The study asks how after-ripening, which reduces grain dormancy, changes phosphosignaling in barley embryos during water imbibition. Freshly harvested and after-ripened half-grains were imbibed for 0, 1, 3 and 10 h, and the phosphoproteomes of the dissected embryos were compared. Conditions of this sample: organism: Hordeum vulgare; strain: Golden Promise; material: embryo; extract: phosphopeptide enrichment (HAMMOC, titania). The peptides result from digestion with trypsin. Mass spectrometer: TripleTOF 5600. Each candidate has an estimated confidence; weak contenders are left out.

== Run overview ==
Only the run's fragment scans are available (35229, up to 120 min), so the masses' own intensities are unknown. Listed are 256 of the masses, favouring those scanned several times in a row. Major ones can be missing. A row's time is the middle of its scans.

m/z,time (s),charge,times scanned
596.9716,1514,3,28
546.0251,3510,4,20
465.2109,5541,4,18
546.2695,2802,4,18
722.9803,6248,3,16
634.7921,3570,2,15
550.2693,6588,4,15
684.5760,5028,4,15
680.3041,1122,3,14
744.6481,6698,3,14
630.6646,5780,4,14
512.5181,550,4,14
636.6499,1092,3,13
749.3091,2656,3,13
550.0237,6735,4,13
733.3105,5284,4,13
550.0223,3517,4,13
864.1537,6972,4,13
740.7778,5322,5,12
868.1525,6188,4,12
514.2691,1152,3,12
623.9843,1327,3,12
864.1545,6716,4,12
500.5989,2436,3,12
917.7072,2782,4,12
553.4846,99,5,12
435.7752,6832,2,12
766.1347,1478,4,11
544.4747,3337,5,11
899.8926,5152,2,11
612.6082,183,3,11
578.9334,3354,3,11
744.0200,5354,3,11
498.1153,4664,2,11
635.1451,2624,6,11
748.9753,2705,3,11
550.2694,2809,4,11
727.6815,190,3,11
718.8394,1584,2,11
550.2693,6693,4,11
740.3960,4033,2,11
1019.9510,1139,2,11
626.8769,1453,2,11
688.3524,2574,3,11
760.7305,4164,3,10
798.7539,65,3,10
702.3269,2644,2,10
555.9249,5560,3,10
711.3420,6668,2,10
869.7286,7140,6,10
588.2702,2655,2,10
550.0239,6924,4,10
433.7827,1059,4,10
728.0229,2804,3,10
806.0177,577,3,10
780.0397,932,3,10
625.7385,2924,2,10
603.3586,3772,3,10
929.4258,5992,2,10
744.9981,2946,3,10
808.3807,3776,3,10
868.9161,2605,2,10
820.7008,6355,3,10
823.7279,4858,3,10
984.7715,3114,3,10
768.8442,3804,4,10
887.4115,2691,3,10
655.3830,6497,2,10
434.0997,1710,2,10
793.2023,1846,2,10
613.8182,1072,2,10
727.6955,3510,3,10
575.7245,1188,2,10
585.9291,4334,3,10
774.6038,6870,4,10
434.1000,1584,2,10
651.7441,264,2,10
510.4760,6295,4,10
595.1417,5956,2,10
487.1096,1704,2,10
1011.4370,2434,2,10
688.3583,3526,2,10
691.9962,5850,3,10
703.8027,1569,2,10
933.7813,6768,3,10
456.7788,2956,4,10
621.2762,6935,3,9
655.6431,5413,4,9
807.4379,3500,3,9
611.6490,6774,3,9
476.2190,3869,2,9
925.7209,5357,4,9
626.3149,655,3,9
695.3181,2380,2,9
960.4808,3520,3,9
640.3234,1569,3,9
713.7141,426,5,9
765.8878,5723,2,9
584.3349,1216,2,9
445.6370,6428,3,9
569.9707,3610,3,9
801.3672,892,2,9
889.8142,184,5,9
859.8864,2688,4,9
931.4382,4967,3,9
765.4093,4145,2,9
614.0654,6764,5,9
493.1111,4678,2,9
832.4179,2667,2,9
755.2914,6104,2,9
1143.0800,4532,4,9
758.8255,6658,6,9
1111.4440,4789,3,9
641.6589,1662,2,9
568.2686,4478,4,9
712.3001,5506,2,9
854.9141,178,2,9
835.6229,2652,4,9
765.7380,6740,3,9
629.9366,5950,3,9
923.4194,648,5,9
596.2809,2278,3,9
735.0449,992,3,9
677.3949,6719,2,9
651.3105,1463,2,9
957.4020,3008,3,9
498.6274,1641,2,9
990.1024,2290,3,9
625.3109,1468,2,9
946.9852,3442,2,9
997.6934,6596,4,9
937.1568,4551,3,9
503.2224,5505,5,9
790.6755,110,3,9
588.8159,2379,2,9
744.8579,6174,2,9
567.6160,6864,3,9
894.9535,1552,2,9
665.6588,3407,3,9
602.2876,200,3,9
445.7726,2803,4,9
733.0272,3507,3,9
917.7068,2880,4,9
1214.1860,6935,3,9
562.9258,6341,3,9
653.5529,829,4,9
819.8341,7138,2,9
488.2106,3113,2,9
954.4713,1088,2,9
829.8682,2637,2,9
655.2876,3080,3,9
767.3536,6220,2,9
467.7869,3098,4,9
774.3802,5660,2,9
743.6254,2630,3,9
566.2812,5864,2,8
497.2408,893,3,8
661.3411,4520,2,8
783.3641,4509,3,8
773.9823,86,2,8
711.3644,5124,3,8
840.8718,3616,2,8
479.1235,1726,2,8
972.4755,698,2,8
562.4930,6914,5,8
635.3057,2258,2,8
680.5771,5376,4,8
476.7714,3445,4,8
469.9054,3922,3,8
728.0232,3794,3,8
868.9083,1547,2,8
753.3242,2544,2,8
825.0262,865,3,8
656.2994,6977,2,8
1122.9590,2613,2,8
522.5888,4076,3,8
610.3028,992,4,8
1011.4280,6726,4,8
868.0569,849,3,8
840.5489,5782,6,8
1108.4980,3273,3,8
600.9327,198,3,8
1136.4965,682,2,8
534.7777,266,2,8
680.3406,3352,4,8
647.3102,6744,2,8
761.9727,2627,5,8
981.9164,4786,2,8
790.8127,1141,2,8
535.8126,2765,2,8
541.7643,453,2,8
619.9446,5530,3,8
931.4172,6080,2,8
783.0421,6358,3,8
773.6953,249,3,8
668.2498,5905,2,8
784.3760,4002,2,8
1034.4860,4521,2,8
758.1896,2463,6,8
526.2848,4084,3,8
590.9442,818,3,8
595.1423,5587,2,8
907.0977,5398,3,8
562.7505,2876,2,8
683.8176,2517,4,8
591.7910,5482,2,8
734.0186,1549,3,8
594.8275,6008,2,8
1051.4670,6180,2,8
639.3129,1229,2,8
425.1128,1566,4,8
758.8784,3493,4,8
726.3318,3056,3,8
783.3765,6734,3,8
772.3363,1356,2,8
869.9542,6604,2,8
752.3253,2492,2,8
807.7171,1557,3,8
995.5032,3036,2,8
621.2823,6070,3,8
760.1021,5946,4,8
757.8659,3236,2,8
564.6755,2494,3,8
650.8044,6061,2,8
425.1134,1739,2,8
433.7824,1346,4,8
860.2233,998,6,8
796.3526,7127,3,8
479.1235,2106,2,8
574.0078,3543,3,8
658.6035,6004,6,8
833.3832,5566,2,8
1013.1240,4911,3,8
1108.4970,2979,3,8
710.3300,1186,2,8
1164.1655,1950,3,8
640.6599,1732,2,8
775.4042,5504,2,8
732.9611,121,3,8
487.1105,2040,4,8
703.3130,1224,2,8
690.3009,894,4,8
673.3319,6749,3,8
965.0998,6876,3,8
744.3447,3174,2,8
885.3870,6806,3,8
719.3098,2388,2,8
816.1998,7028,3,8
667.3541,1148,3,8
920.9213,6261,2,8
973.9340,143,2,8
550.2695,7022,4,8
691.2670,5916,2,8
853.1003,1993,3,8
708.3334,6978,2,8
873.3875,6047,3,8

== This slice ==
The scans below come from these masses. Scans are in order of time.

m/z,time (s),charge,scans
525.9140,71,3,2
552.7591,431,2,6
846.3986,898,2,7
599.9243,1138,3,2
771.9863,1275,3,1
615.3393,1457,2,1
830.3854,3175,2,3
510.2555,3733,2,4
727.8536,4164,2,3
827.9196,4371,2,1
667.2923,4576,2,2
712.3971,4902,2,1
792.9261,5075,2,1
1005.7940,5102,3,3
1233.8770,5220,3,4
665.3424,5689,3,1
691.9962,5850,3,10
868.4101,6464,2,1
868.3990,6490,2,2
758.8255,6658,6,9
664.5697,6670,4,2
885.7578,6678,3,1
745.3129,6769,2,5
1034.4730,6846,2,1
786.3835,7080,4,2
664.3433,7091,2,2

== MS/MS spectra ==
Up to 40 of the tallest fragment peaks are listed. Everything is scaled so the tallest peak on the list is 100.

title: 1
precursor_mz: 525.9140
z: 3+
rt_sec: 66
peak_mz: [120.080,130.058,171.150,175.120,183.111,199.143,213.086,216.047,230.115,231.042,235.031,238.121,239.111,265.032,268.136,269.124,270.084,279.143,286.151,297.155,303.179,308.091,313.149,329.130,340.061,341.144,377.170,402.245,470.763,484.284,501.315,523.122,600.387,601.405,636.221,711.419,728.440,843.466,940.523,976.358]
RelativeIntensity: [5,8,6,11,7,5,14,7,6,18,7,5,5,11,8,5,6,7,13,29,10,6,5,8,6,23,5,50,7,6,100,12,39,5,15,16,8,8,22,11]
Peptide: NC[+305.0682]IPDQVVVQR [toss-up]; or NC[+305.0682]LPDQVVVQR [toss-up]
The I/L forms fit the peaks equally well.
Fragment matches (first sequence): 171.150 -> int VV-28 | 175.120 -> y1 | 199.143 -> int VV | 213.086 -> int PD | 286.151 -> y2-17 | 303.179 -> y2 | 341.144 -> int PDQ | 402.245 -> y3 | 470.763 -> y8^2 | 484.284 -> y4-17 | 501.315 -> y4 | 523.122 -> b2 | 600.387 -> y5 | 636.221 -> b3 | 711.419 -> y6-17 | 728.440 -> y6 | 843.466 -> y7 | 940.523 -> y8 | 976.358 -> b6

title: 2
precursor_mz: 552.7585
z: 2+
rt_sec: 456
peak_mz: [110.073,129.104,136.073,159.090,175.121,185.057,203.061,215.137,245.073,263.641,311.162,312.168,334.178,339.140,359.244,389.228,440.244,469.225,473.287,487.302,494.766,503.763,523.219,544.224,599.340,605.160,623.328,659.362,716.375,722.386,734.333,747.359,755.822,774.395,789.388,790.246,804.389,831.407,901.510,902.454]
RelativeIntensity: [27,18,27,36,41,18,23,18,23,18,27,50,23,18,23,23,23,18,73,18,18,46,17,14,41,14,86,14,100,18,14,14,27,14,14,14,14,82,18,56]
Peptide: DSADGWNAIR [near certain]
Fragment matches: 159.090 -> immonium W | 175.121 -> y1 | 185.057 -> b2-18 | 359.244 -> y3 | 473.287 -> y4 | 659.362 -> y5 | 716.375 -> y6 | 831.407 -> y7 | 902.454 -> y8

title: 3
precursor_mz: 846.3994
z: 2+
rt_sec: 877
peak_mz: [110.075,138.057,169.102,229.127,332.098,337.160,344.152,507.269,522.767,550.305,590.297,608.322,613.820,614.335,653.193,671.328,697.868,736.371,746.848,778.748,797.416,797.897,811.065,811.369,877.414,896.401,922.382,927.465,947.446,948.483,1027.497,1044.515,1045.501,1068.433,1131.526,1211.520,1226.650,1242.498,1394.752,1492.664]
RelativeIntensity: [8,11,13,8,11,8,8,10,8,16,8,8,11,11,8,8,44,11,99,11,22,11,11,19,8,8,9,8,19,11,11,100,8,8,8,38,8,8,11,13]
Peptide: AQPAIS[+79.9663]PPNQTFGQR [near certain]
Fragment matches: 507.269 -> y4 | 522.767 -> y9^2 | 550.305 -> b6-98 | 590.297 -> y5-18 | 608.322 -> y5 | 613.820 -> y11-98^2 | 697.868 -> y13-98^2 | 736.371 -> y6 | 746.848 -> y13^2 | 797.416 -> precursor-98^2 | 1027.497 -> y9-17 | 1044.515 -> y9 | 1211.520 -> y10 | 1226.650 -> y11-98

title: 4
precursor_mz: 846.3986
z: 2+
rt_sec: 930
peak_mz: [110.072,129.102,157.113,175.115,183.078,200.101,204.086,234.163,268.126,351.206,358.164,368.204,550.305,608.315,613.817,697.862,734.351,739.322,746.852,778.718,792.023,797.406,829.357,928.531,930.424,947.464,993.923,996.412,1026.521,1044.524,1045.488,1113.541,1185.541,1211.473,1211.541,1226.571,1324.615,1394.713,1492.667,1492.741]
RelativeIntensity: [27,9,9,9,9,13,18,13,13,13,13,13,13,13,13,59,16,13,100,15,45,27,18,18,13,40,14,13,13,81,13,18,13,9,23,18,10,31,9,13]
The same precursor as scan 3. Shared peaks include that scan's y5, y9, y10 and y13^2.
Peptide: AQPAIS[+79.9663]PPNQTFGQR [near certain]
Fragment matches: 183.078 -> b2-17 | 200.101 -> b2 | 550.305 -> b6-98 | 608.315 -> y5 | 613.817 -> y11-98^2 | 697.862 -> y13-98^2 | 746.852 -> y13^2 | 797.406 -> precursor-98^2 | 947.464 -> y8 | 1026.521 -> y9-18 | 1044.524 -> y9 | 1113.541 -> y10-98 | 1185.541 -> b11 | 1211.541 -> y10 | 1324.615 -> y11 | 1394.713 -> y13-98 | 1492.667 -> y13

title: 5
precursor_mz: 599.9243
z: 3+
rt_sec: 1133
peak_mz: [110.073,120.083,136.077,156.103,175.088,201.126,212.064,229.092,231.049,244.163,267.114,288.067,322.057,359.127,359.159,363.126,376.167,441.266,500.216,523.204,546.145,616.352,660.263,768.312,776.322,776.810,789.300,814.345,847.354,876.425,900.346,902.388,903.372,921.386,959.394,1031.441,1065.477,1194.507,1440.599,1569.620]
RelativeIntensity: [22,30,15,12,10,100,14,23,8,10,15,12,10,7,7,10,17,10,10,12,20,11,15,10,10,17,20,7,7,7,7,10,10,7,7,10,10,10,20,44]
Peptide: DINNFYLEHC[+305.0682]PK [long shot]
Fragment matches: 110.073 -> immonium H | 120.083 -> immonium F | 136.077 -> immonium Y | 201.126 -> a2 | 229.092 -> int NN | 244.163 -> y2 | 546.145 -> int HC[+305.0682] | 776.322 -> y10-18^2 | 776.810 -> y10-17^2 | 789.300 -> y4 | 900.346 -> y5-18 | 1031.441 -> y6 | 1194.507 -> y7 | 1569.620 -> y10

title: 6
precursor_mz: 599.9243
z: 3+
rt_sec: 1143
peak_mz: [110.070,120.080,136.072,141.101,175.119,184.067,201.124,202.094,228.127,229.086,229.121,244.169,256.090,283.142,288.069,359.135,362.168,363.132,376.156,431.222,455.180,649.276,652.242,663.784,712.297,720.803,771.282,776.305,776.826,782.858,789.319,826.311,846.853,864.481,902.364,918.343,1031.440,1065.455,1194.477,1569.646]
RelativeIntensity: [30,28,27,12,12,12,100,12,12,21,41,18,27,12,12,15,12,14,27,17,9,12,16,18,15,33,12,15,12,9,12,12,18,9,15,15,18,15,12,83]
Peptide: DINNFYLEHC[+305.0682]PK [very likely]
Fragment matches: 110.070 -> immonium H | 120.080 -> immonium F | 201.124 -> a2 | 229.121 -> b2 | 244.169 -> y2 | 652.242 -> y3 | 776.826 -> y10-17^2 | 918.343 -> y5 | 1031.440 -> y6 | 1194.477 -> y7 | 1569.646 -> y10

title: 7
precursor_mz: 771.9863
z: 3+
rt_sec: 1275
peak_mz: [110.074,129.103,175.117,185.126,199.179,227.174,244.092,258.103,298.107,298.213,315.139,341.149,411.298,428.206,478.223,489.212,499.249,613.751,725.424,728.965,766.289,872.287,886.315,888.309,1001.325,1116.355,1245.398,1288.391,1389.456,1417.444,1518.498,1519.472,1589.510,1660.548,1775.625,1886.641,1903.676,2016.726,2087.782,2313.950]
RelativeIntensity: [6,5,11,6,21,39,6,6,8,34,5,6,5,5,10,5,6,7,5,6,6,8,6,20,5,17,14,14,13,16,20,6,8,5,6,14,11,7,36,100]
Peptide: LLALQDAATGDEDDC[+305.0682]TSDR [very likely]
Fragment matches: 175.117 -> y1 | 199.179 -> a2 | 227.174 -> b2 | 244.092 -> int QD | 298.213 -> b3 | 411.298 -> b4 | 478.223 -> y4 | 725.424 -> b7 | 886.315 -> y5 | 888.309 -> y14^2 | 1001.325 -> y6 | 1116.355 -> y7 | 1245.398 -> y8 | 1417.444 -> y10 | 1518.498 -> y11 | 1589.510 -> y12 | 1660.548 -> y13 | 1775.625 -> y14 | 1886.641 -> y15-17 | 1903.676 -> y15 | 2016.726 -> y16 | 2087.782 -> y17 | 2313.950 -> precursor

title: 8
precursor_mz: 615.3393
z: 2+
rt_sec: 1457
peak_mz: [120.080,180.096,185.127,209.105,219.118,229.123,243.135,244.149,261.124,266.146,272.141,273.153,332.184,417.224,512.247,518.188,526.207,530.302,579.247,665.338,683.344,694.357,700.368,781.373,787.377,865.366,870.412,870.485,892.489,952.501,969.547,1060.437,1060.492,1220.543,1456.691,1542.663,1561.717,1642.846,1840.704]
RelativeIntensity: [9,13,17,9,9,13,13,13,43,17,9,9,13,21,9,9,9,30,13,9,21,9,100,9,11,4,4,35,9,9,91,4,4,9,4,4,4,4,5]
Peptide: IM[+15.9949]VGLPSVQNR [very likely]
Fragment matches: 261.124 -> b2 | 417.224 -> b4 | 530.302 -> b5 | 683.344 -> y6-17 | 700.368 -> y6 | 870.485 -> y8 | 969.547 -> y9

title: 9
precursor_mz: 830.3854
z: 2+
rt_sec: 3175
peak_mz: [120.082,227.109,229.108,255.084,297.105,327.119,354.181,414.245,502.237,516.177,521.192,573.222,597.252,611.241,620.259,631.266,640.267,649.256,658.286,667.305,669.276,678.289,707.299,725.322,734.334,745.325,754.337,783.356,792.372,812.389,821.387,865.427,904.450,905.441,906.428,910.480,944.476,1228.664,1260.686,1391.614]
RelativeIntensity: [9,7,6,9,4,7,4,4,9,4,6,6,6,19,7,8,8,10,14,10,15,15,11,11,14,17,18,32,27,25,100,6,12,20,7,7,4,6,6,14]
Peptide: not identified

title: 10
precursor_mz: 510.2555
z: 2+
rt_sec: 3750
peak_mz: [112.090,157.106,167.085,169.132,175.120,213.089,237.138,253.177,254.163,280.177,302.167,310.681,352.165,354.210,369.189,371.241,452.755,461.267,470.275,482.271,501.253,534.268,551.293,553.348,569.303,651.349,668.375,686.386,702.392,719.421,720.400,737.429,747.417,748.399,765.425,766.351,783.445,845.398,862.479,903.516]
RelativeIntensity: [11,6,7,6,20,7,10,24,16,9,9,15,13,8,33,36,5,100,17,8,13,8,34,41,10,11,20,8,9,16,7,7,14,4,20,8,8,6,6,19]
Peptide: RPDLS[+79.9663]PVR [near certain]
Fragment matches: 175.120 -> y1 | 213.089 -> int PD | 237.138 -> b2-17 | 254.163 -> b2 | 352.165 -> b3-17 | 354.210 -> y3-17 | 369.189 -> b3 | 371.241 -> y3 | 461.267 -> precursor-98^2 | 482.271 -> b4 | 501.253 -> precursor-18^2 | 551.293 -> b5-98 | 553.348 -> y5-98 | 668.375 -> y6-98 | 747.417 -> b7-98 | 765.425 -> y7-98 | 766.351 -> y6 | 845.398 -> b7

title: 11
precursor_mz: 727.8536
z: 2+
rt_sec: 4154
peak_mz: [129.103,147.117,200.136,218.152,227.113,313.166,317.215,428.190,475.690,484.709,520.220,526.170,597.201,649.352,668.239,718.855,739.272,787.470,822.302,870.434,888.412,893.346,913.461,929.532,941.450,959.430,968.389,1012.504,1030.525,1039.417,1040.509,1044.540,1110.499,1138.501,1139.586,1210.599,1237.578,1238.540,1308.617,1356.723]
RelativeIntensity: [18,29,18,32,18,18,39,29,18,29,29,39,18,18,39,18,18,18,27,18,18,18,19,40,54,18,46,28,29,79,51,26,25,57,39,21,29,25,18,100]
Peptide: SRS[+79.9663]DAAATAGAVVAK [very likely]
Fragment matches: 129.103 -> y1-18 | 218.152 -> y2 | 227.113 -> b2-17 | 313.166 -> b3-98 | 317.215 -> y3 | 428.190 -> b4-98 | 475.690 -> b10-18^2 | 520.220 -> b11^2 | 526.170 -> b4 | 597.201 -> b5 | 668.239 -> b6 | 718.855 -> precursor-18^2 | 739.272 -> b7 | 787.470 -> y9 | 822.302 -> b8-18 | 893.346 -> b9-18 | 929.532 -> y11 | 941.450 -> b11-98 | 968.389 -> b10 | 1039.417 -> b11 | 1040.509 -> b12-98 | 1110.499 -> a12 | 1138.501 -> b12 | 1139.586 -> b13-98 | 1210.599 -> b14-98 | 1237.578 -> b13 | 1308.617 -> b14

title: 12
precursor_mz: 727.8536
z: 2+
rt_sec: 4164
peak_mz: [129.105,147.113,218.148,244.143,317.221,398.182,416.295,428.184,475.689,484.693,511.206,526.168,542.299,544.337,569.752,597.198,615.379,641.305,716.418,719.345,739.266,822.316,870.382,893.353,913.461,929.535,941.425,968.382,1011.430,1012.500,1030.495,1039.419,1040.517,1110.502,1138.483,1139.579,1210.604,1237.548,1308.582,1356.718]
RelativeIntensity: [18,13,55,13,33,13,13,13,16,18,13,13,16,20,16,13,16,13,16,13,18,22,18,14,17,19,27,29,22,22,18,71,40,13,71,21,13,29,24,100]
The same precursor as scan 11 and at about the same time. Shared peaks include scan 11's b5, b7, b10, b11, b12, y2, y3 and y11.
Peptide: SRS[+79.9663]DAAATAGAVVAK [very likely]
Fragment matches: 147.113 -> y1 | 218.148 -> y2 | 244.143 -> b2 | 317.221 -> y3 | 428.184 -> b4-98 | 475.689 -> b10-18^2 | 484.693 -> b10^2 | 511.206 -> b11-18^2 | 526.168 -> b4 | 544.337 -> y6 | 569.752 -> b12^2 | 597.198 -> b5 | 615.379 -> y7 | 641.305 -> b7-98 | 716.418 -> y8 | 719.345 -> precursor-17^2 | 739.266 -> b7 | 822.316 -> b8-18 | 893.353 -> b9-18 | 929.535 -> y11 | 941.425 -> b11-98 | 968.382 -> b10 | 1039.419 -> b11 | 1040.517 -> b12-98 | 1138.483 -> b12 | 1139.579 -> b13-98 | 1210.604 -> b14-98 | 1237.548 -> b13 | 1308.582 -> b14

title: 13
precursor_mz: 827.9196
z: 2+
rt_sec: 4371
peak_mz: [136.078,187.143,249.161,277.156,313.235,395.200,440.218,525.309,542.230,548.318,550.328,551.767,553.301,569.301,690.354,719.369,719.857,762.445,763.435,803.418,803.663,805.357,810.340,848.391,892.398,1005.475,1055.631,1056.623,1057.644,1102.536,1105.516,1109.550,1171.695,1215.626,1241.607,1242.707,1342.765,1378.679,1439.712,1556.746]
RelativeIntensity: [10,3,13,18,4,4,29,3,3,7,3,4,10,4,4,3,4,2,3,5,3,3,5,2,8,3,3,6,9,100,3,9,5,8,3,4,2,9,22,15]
Peptide: IYYLPLSDEEVSAR [near certain]
Fragment matches: 136.078 -> immonium Y | 249.161 -> a2 | 277.156 -> b2 | 440.218 -> b3 | 525.309 -> a4 | 551.767 -> y10^2 | 553.301 -> b4 | 690.354 -> y6 | 763.435 -> b6 | 805.357 -> y7 | 892.398 -> y8 | 1005.475 -> y9 | 1102.536 -> y10 | 1215.626 -> y11 | 1378.679 -> y12

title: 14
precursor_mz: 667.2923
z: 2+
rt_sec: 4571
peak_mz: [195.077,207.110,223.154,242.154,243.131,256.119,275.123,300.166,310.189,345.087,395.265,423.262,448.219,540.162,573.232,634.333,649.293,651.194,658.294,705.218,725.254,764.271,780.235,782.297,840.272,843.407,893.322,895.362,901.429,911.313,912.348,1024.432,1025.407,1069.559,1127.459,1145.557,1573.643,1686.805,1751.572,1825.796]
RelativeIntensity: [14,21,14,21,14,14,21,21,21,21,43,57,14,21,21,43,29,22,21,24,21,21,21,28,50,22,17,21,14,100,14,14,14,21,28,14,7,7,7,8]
Peptide: no confident match

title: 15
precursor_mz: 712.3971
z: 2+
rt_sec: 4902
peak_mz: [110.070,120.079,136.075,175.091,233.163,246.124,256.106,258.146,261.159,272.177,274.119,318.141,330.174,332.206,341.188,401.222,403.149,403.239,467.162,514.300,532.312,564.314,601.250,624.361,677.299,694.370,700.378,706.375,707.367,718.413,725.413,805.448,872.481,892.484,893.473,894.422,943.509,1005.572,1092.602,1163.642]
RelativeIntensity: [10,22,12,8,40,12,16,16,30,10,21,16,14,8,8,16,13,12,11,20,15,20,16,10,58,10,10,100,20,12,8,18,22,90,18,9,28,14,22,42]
Peptide: FLASISVPGYIEK [near certain]
Fragment matches: 120.079 -> immonium F | 136.075 -> immonium Y | 233.163 -> a2 | 258.146 -> y2-18 | 261.159 -> b2 | 401.222 -> b4-18 | 514.300 -> b5-18 | 532.312 -> b5 | 706.375 -> y6 | 718.413 -> b7 | 805.448 -> y7 | 872.481 -> b9 | 892.484 -> y8 | 1005.572 -> y9 | 1092.602 -> y10 | 1163.642 -> y11

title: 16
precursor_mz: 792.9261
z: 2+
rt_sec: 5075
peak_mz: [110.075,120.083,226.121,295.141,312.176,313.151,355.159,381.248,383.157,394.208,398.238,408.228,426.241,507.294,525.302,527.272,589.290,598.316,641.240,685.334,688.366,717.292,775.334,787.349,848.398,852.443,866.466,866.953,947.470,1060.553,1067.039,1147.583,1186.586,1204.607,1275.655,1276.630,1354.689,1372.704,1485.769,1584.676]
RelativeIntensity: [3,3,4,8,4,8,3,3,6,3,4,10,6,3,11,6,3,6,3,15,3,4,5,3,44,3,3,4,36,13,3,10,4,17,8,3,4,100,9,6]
Peptide: VIPAGSIVYSANTHR [near certain]
Fragment matches: 226.121 -> int PAG | 312.176 -> y2 | 313.151 -> int PAGS | 381.248 -> b4 | 507.294 -> b6-18 | 525.302 -> b6 | 527.272 -> y4 | 598.316 -> y5 | 685.334 -> y6 | 848.398 -> y7 | 947.470 -> y8 | 1060.553 -> y9 | 1147.583 -> y10 | 1186.586 -> y11-18 | 1204.607 -> y11 | 1275.655 -> y12 | 1354.689 -> y13-18 | 1372.704 -> y13 | 1485.769 -> y14

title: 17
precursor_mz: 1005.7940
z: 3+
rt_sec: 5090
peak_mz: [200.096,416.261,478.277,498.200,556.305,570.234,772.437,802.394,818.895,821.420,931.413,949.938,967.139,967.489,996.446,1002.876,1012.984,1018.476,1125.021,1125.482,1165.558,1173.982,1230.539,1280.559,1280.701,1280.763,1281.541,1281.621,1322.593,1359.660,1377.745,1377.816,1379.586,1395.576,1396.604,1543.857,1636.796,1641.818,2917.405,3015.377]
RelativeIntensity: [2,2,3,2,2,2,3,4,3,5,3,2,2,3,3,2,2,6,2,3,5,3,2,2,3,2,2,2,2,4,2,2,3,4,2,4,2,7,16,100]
Peptide: AQTAALIS[+79.9663]HGSFDLKDDFSEQEEQLR [toss-up]; or AQTAALISHGS[+79.9663]FDLKDDFSEQEEQLR [long shot]
These differ only in where the modification sits.
Fragment matches (first sequence): 416.261 -> y3 | 556.305 -> b6 | 802.394 -> y6 | 818.895 -> y13^2 | 949.938 -> y15^2 | 1012.984 -> y17-18^2 | 1018.476 -> y8 | 1125.021 -> y19-98^2 | 1165.558 -> y9 | 1173.982 -> y19^2 | 1230.539 -> y20^2 | 1280.559 -> y10 | 1281.621 -> b13-98 | 1322.593 -> y22^2 | 1359.660 -> y24-98^2 | 1379.586 -> b13 | 1395.576 -> y11 | 1636.796 -> y13

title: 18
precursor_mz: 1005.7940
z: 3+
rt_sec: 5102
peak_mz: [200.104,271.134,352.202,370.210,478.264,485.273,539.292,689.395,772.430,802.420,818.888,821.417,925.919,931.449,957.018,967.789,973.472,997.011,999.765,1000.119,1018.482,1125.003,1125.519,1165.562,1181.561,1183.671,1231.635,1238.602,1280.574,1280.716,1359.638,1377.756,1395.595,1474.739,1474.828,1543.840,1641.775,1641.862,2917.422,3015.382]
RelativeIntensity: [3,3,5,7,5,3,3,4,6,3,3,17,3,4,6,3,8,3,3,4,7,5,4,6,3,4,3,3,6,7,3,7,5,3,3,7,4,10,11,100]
Peptide: AQTAALIS[+79.9663]HGSFDLKDDFSEQEEQLR [toss-up]; or AQTAALISHGS[+79.9663]FDLKDDFSEQEEQLR [toss-up]
These differ only in where the modification sits.
Fragment matches (first sequence): 200.104 -> b2 | 539.292 -> b6-17 | 802.420 -> y6 | 818.888 -> y13^2 | 925.919 -> b17^2 | 931.449 -> y7 | 1000.119 -> precursor-17^3 | 1018.482 -> y8 | 1125.003 -> y19-98^2 | 1165.562 -> y9 | 1181.561 -> y20-98^2 | 1280.574 -> y10 | 1359.638 -> y24-98^2 | 1395.595 -> y11 | 3015.382 -> precursor

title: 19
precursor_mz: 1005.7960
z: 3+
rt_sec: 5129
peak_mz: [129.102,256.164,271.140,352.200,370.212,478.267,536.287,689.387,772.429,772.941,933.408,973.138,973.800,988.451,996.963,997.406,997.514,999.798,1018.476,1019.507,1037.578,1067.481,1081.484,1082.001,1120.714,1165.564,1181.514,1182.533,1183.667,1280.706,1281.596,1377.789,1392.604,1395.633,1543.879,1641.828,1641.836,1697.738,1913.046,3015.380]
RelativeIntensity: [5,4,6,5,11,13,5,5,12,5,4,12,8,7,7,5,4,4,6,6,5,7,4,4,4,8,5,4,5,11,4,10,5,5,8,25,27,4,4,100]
Peptide: AQTAALISHGS[+79.9663]FDLKDDFSEQEEQLR [toss-up]; or AQTAALIS[+79.9663]HGSFDLKDDFSEQEEQLR [long shot]; or AQT[+79.9663]AALISHGSFDLKDDFSEQEEQLR [long shot]
These differ only in where the modification sits.
Fragment matches (first sequence): 973.138 -> precursor-98^3 | 999.798 -> precursor-18^3 | 1018.476 -> y8 | 1019.507 -> b11-98 | 1081.484 -> y18-98^2 | 1165.564 -> y9 | 3015.380 -> precursor

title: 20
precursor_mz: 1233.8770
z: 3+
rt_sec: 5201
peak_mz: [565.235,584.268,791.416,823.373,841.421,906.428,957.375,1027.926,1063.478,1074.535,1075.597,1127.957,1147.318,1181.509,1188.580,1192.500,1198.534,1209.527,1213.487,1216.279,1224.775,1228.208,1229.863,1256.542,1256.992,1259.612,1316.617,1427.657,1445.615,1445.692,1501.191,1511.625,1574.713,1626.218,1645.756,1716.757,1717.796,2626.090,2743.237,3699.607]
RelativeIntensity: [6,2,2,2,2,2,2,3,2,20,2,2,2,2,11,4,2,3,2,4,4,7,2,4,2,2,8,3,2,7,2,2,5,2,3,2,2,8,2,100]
Peptide: TTSS[+79.9663]TAAGTVPHDGAFETTAAAEEGANPADLLDSTDK [long shot]; or TTS[+79.9663]STAAGTVPHDGAFETTAAAEEGANPADLLDSTDK [long shot]; or T[+79.9663]TSSTAAGTVPHDGAFETTAAAEEGANPADLLDSTDK [long shot]; or TTSST[+79.9663]AAGTVPHDGAFETTAAAEEGANPADLLDSTDK [long shot]
These differ only in where the modification sits.
Fragment matches (first sequence): 791.416 -> y7 | 823.373 -> y16^2 | 906.428 -> y8 | 957.375 -> b10 | 1027.926 -> b21^2 | 1063.478 -> b22^2 | 1074.535 -> y10 | 1127.957 -> b23^2 | 1188.580 -> y11 | 1192.500 -> b24^2 | 1228.208 -> precursor-17^3 | 1256.542 -> b26^2 | 1259.612 -> y12 | 1316.617 -> y13 | 1427.657 -> y14-18 | 1445.692 -> y14 | 1511.625 -> b31^2 | 1574.713 -> y15 | 1645.756 -> y16 | 2626.090 -> b27 | 2743.237 -> y27 | 3699.607 -> precursor

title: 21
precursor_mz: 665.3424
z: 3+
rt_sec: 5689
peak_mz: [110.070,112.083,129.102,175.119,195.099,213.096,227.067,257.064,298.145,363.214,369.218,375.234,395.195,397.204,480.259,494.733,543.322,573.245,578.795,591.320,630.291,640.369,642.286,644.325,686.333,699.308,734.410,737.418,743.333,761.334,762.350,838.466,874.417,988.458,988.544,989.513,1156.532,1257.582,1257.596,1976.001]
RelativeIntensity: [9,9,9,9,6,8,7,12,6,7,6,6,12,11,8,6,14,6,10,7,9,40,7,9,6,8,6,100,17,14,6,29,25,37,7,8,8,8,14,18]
Peptide: KEEADSTINPATPPPAEVK [very likely]
Fragment matches: 129.102 -> y1-18 | 369.218 -> y7^2 | 395.195 -> int PPAE | 494.733 -> b9^2 | 543.322 -> y5 | 573.245 -> b5 | 640.369 -> y6 | 737.418 -> y7 | 743.333 -> b7-18 | 761.334 -> b7 | 838.466 -> y8 | 874.417 -> b8 | 988.458 -> b9 | 988.544 -> y10-18 | 1156.532 -> b11 | 1257.596 -> b12

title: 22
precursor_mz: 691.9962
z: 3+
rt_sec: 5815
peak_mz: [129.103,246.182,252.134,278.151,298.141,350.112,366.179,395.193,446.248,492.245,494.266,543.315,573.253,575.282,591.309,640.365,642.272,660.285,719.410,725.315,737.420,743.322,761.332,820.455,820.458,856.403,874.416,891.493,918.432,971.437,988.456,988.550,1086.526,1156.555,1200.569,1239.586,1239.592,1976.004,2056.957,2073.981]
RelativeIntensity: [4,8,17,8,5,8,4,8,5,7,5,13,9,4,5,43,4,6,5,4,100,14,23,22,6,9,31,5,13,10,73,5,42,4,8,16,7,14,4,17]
Relative to scan 21, this peptide measures about 79.96 Da heavier. Shared peaks include that scan's b5, b7, b8, b9, b11, y5, y6 and y7. Shifted by that mass: that scan's y8 to 918.432.
Peptide: KEEADSTINPAT[+79.9663]PPPAEVK [near certain]
Fragment matches: 129.103 -> y1-18 | 246.182 -> y2 | 298.141 -> int PAE | 350.112 -> int PAT[+79.9663] | 395.193 -> int PPAE | 446.248 -> y9-98^2 | 492.245 -> int PPPAE | 494.266 -> int PPAEV | 543.315 -> y5 | 573.253 -> b5 | 640.365 -> y6 | 642.272 -> b6-18 | 660.285 -> b6 | 719.410 -> y7-18 | 737.420 -> y7 | 743.322 -> b7-18 | 761.332 -> b7 | 820.455 -> y8-98 | 856.403 -> b8-18 | 874.416 -> b8 | 891.493 -> y9-98 | 918.432 -> y8 | 971.437 -> b9-17 | 988.456 -> b9 | 988.550 -> y10-98 | 1086.526 -> y10 | 1156.555 -> b11 | 1200.569 -> y11 | 1239.586 -> b12-98 | 2073.981 -> precursor

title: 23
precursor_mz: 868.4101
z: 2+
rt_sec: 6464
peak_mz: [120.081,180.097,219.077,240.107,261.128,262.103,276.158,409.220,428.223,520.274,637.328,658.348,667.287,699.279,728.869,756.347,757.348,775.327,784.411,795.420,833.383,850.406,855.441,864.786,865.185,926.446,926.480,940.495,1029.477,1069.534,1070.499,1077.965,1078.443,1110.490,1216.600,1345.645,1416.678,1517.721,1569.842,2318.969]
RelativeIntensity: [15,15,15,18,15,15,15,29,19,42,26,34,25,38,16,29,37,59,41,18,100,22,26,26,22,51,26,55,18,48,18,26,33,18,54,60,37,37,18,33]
Peptide: AM[+15.9949]TAEFEGVFLDYAR [very likely]
Fragment matches: 120.081 -> immonium F | 219.077 -> b2 | 409.220 -> y3 | 637.328 -> y5 | 667.287 -> b6 | 784.411 -> y6 | 940.495 -> y8 | 1069.534 -> y9 | 1216.600 -> y10 | 1345.645 -> y11 | 1416.678 -> y12 | 1517.721 -> y13

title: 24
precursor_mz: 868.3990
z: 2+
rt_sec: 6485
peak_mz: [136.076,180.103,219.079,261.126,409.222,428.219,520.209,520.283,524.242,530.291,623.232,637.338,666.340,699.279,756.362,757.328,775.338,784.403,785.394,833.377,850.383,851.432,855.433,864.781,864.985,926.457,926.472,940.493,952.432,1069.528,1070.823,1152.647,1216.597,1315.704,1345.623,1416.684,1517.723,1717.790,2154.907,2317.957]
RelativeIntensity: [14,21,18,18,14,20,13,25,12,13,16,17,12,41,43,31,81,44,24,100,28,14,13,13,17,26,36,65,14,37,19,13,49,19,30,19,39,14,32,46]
Same precursor as scan 23 and at about the same time. Recurring here: that scan's y5, y6, y8, y9, y10, y11, y12 and y13.
Peptide: AM[+15.9949]TAEFEGVFLDYAR [very likely]
Fragment matches: 136.076 -> immonium Y | 219.079 -> b2 | 409.222 -> y3 | 520.209 -> b5 | 524.242 -> y4 | 637.338 -> y5 | 784.403 -> y6 | 940.493 -> y8 | 1069.528 -> y9 | 1216.597 -> y10 | 1345.623 -> y11 | 1416.684 -> y12 | 1517.723 -> y13

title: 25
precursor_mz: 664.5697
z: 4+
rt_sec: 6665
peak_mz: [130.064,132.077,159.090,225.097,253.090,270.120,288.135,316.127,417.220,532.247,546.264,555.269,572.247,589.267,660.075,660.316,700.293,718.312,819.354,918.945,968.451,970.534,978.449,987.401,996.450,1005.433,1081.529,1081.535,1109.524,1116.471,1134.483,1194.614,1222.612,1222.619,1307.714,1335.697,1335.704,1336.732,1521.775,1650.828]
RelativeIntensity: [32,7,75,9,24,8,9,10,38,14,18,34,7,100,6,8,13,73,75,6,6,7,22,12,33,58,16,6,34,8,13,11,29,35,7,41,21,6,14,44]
Peptide: DHGGVRDGTTLILWEWTEGDNQR [near certain]
Fragment matches: 159.090 -> immonium W | 225.097 -> a2 | 253.090 -> b2 | 288.135 -> int WT | 316.127 -> int WE | 417.220 -> y3 | 532.247 -> y4 | 546.264 -> b11-18^2 | 555.269 -> b11^2 | 572.247 -> y5-17 | 589.267 -> y5 | 660.075 -> precursor-18^4 | 660.316 -> precursor-17^4 | 700.293 -> y6-18 | 718.312 -> y6 | 819.354 -> y7 | 918.945 -> b16^2 | 968.451 -> a10 | 978.449 -> b10-18 | 996.450 -> b10 | 1005.433 -> y8 | 1081.535 -> a11 | 1109.524 -> b11 | 1116.471 -> y9-18 | 1134.483 -> y9 | 1194.614 -> a12 | 1222.619 -> b12 | 1307.714 -> a13 | 1335.704 -> b13 | 1521.775 -> b14 | 1650.828 -> b15

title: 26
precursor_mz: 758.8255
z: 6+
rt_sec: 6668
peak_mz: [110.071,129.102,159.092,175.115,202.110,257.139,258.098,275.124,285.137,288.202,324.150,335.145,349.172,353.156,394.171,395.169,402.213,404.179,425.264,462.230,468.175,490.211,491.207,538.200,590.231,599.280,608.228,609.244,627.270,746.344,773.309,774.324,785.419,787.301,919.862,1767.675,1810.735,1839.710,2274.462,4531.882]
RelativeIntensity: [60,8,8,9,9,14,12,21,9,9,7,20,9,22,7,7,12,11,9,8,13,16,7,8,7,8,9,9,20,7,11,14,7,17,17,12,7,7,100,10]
Peptide: no reliable match

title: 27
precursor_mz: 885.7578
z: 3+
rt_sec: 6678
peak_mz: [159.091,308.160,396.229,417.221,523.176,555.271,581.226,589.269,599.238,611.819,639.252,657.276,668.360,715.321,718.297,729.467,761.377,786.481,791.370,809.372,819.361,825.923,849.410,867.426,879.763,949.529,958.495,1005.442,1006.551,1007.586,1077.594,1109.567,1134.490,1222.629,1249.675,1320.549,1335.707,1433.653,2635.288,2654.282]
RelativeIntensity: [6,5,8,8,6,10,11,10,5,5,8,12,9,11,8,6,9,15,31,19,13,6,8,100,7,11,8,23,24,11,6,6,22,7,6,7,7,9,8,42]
The same neutral mass as scan 25, in a different charge state and at about the same time. Shared peaks include that scan's b12, b13, y3, y5, y6, y7, y8 and y9.
Peptide: DHGGVRDGTTLILWEWTEGDNQR [very likely]
Fragment matches: 159.091 -> immonium W | 417.221 -> y3 | 555.271 -> b11^2 | 589.269 -> y5 | 611.819 -> b12^2 | 668.360 -> b13^2 | 718.297 -> y6 | 819.361 -> y7 | 825.923 -> b15^2 | 879.763 -> precursor-18^3 | 1005.442 -> y8 | 1134.490 -> y9 | 1222.629 -> b12 | 1320.549 -> y10 | 1335.707 -> b13 | 1433.653 -> y11

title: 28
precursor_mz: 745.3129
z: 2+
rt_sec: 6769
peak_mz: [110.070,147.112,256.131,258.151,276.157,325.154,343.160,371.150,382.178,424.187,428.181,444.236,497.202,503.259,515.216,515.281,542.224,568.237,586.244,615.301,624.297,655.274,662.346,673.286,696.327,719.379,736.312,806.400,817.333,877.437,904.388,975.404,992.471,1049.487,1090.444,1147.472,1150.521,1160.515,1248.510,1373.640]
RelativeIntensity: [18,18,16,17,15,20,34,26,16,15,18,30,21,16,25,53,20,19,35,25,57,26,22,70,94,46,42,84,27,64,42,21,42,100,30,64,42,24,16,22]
Peptide: SGPTGDASGFAS[+79.9663]VEK [near certain]
Fragment matches: 147.112 -> y1 | 256.131 -> int GPT | 276.157 -> y2 | 325.154 -> b4-18 | 343.160 -> b4 | 382.178 -> b5-18 | 497.202 -> b6-18 | 515.216 -> b6 | 515.281 -> y5-98 | 542.224 -> y4 | 568.237 -> b7-18 | 586.244 -> b7 | 624.297 -> y13-98^2 | 655.274 -> b8-18 | 662.346 -> y6-98 | 673.286 -> b8 | 696.327 -> precursor-98^2 | 719.379 -> y7-98 | 736.312 -> precursor-18^2 | 806.400 -> y8-98 | 817.333 -> y7 | 877.437 -> y9-98 | 904.388 -> y8 | 975.404 -> y9 | 992.471 -> y10-98 | 1049.487 -> y11-98 | 1090.444 -> y10 | 1147.472 -> y11 | 1150.521 -> y12-98 | 1248.510 -> y12

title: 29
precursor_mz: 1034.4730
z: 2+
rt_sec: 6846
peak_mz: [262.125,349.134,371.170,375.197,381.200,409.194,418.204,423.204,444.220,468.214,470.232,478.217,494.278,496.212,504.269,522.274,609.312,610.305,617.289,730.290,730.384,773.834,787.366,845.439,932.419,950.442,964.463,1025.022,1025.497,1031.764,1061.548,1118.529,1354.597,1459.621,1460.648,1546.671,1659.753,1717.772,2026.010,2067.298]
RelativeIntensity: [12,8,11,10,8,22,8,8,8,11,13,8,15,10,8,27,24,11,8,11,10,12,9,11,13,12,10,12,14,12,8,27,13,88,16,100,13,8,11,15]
Peptide: GFGFISPEDGSEDLFVHQS [very likely]
Fragment matches: 371.170 -> y3 | 409.194 -> b4 | 470.232 -> y4 | 494.278 -> a5 | 504.269 -> b5-18 | 522.274 -> b5 | 609.312 -> b6 | 730.384 -> y6 | 773.834 -> y14^2 | 932.419 -> y17^2 | 950.442 -> b9 | 1118.529 -> y10 | 1459.621 -> y13 | 1546.671 -> y14 | 1659.753 -> y15

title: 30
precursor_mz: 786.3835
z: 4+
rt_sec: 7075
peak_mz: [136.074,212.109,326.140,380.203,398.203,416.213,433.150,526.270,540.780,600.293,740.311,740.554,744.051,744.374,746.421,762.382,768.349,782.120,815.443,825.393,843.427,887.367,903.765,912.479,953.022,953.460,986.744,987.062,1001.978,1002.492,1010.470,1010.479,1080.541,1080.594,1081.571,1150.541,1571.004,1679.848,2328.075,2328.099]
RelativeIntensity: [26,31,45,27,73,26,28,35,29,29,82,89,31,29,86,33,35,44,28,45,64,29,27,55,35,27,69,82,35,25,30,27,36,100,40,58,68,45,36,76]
Peptide: STGGLQASLPNNPQPIHHDPAPS[+79.9663]PTTSGRK [very likely]
Fragment matches: 398.203 -> b5-18 | 416.213 -> b5 | 433.150 -> int PAPS[+79.9663] | 526.270 -> b6-18 | 600.293 -> int PIHHD | 744.051 -> b22^3 | 746.421 -> y7 | 782.120 -> precursor-17^4 | 815.443 -> y8-98 | 912.479 -> b10 | 953.460 -> y17^2 | 1001.978 -> y18^2 | 1010.470 -> y9 | 1080.594 -> y11-98 | 1679.848 -> y16-98 | 2328.099 -> y21

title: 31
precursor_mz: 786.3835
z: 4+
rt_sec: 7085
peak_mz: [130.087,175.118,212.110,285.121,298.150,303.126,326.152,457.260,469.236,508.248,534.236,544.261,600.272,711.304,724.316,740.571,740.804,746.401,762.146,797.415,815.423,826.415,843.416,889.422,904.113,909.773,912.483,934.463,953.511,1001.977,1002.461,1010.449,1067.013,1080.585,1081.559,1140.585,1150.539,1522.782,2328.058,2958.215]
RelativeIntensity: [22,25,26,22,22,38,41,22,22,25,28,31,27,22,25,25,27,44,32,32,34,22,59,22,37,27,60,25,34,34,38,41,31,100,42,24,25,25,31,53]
Same precursor as scan 30 and at about the same time. The peaks in common include scan 30's b10, y9, y18^2 and y21.
Peptide: STGGLQASLPNNPQPIHHDPAPS[+79.9663]PTTSGRK [likely]
Fragment matches: 130.087 -> y1-17 | 285.121 -> b4-18 | 303.126 -> b4 | 746.401 -> y7 | 797.415 -> b9-18 | 815.423 -> b9 | 843.416 -> y23^3 | 889.422 -> y16^2 | 909.773 -> y25^3 | 912.483 -> b10 | 1001.977 -> y18^2 | 1010.449 -> y9 | 1067.013 -> b21^2 | 1080.585 -> y11-98 | 1140.585 -> b12 | 2328.058 -> y21

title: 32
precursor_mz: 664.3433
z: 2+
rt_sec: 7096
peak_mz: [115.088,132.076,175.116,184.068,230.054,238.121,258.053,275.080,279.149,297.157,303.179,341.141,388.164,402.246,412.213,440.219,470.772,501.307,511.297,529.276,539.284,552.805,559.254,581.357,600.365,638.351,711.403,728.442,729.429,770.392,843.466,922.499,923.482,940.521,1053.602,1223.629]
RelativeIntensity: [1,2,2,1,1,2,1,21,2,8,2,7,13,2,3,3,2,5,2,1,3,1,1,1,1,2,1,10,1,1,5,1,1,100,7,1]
Peptide: NC[+57.0215]IPDQVVVQR [toss-up]; or NC[+57.0215]LPDQVVVQR [toss-up]
The I/L forms fit the peaks equally well.
Fragment matches (first sequence): 175.116 -> y1 | 258.053 -> b2-17 | 275.080 -> b2 | 303.179 -> y2 | 388.164 -> b3 | 402.246 -> y3 | 470.772 -> y8^2 | 501.307 -> y4 | 539.284 -> int PDQVV | 638.351 -> int PDQVVV | 711.403 -> y6-17 | 728.442 -> y6 | 843.466 -> y7 | 922.499 -> y8-18 | 923.482 -> y8-17 | 940.521 -> y8 | 1053.602 -> y9

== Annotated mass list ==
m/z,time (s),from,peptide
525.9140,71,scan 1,NC[+305.0682]IPDQVVVQR (I or L uncertain)
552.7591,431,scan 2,DSADGWNAIR
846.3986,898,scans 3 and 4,AQPAIS[+79.9663]PPNQTFGQR
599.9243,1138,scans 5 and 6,DINNFYLEHC[+305.0682]PK
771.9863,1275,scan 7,LLALQDAATGDEDDC[+305.0682]TSDR
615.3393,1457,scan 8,IM[+15.9949]VGLPSVQNR
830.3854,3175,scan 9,not assigned
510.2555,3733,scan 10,RPDLS[+79.9663]PVR
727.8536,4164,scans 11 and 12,SRS[+79.9663]DAAATAGAVVAK
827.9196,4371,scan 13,IYYLPLSDEEVSAR
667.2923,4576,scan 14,not assigned
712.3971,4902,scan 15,FLASISVPGYIEK
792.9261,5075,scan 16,VIPAGSIVYSANTHR
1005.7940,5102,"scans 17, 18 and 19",AQTAALIS[+79.9663]HGSFDLKDDFSEQEEQLR (site uncertain)
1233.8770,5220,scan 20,TTSS[+79.9663]TAAGTVPHDGAFETTAAAEEGANPADLLDSTDK (only a guess)
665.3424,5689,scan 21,KEEADSTINPATPPPAEVK
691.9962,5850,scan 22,KEEADSTINPAT[+79.9663]PPPAEVK
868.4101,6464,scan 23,AM[+15.9949]TAEFEGVFLDYAR
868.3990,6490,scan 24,AM[+15.9949]TAEFEGVFLDYAR
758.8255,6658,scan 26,not assigned
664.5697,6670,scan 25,DHGGVRDGTTLILWEWTEGDNQR
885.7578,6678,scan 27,DHGGVRDGTTLILWEWTEGDNQR
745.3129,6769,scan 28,SGPTGDASGFAS[+79.9663]VEK
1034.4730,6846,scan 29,GFGFISPEDGSEDLFVHQS
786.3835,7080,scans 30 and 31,STGGLQASLPNNPQPIHHDPAPS[+79.9663]PTTSGRK
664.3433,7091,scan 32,NC[+57.0215]IPDQVVVQR (I or L uncertain)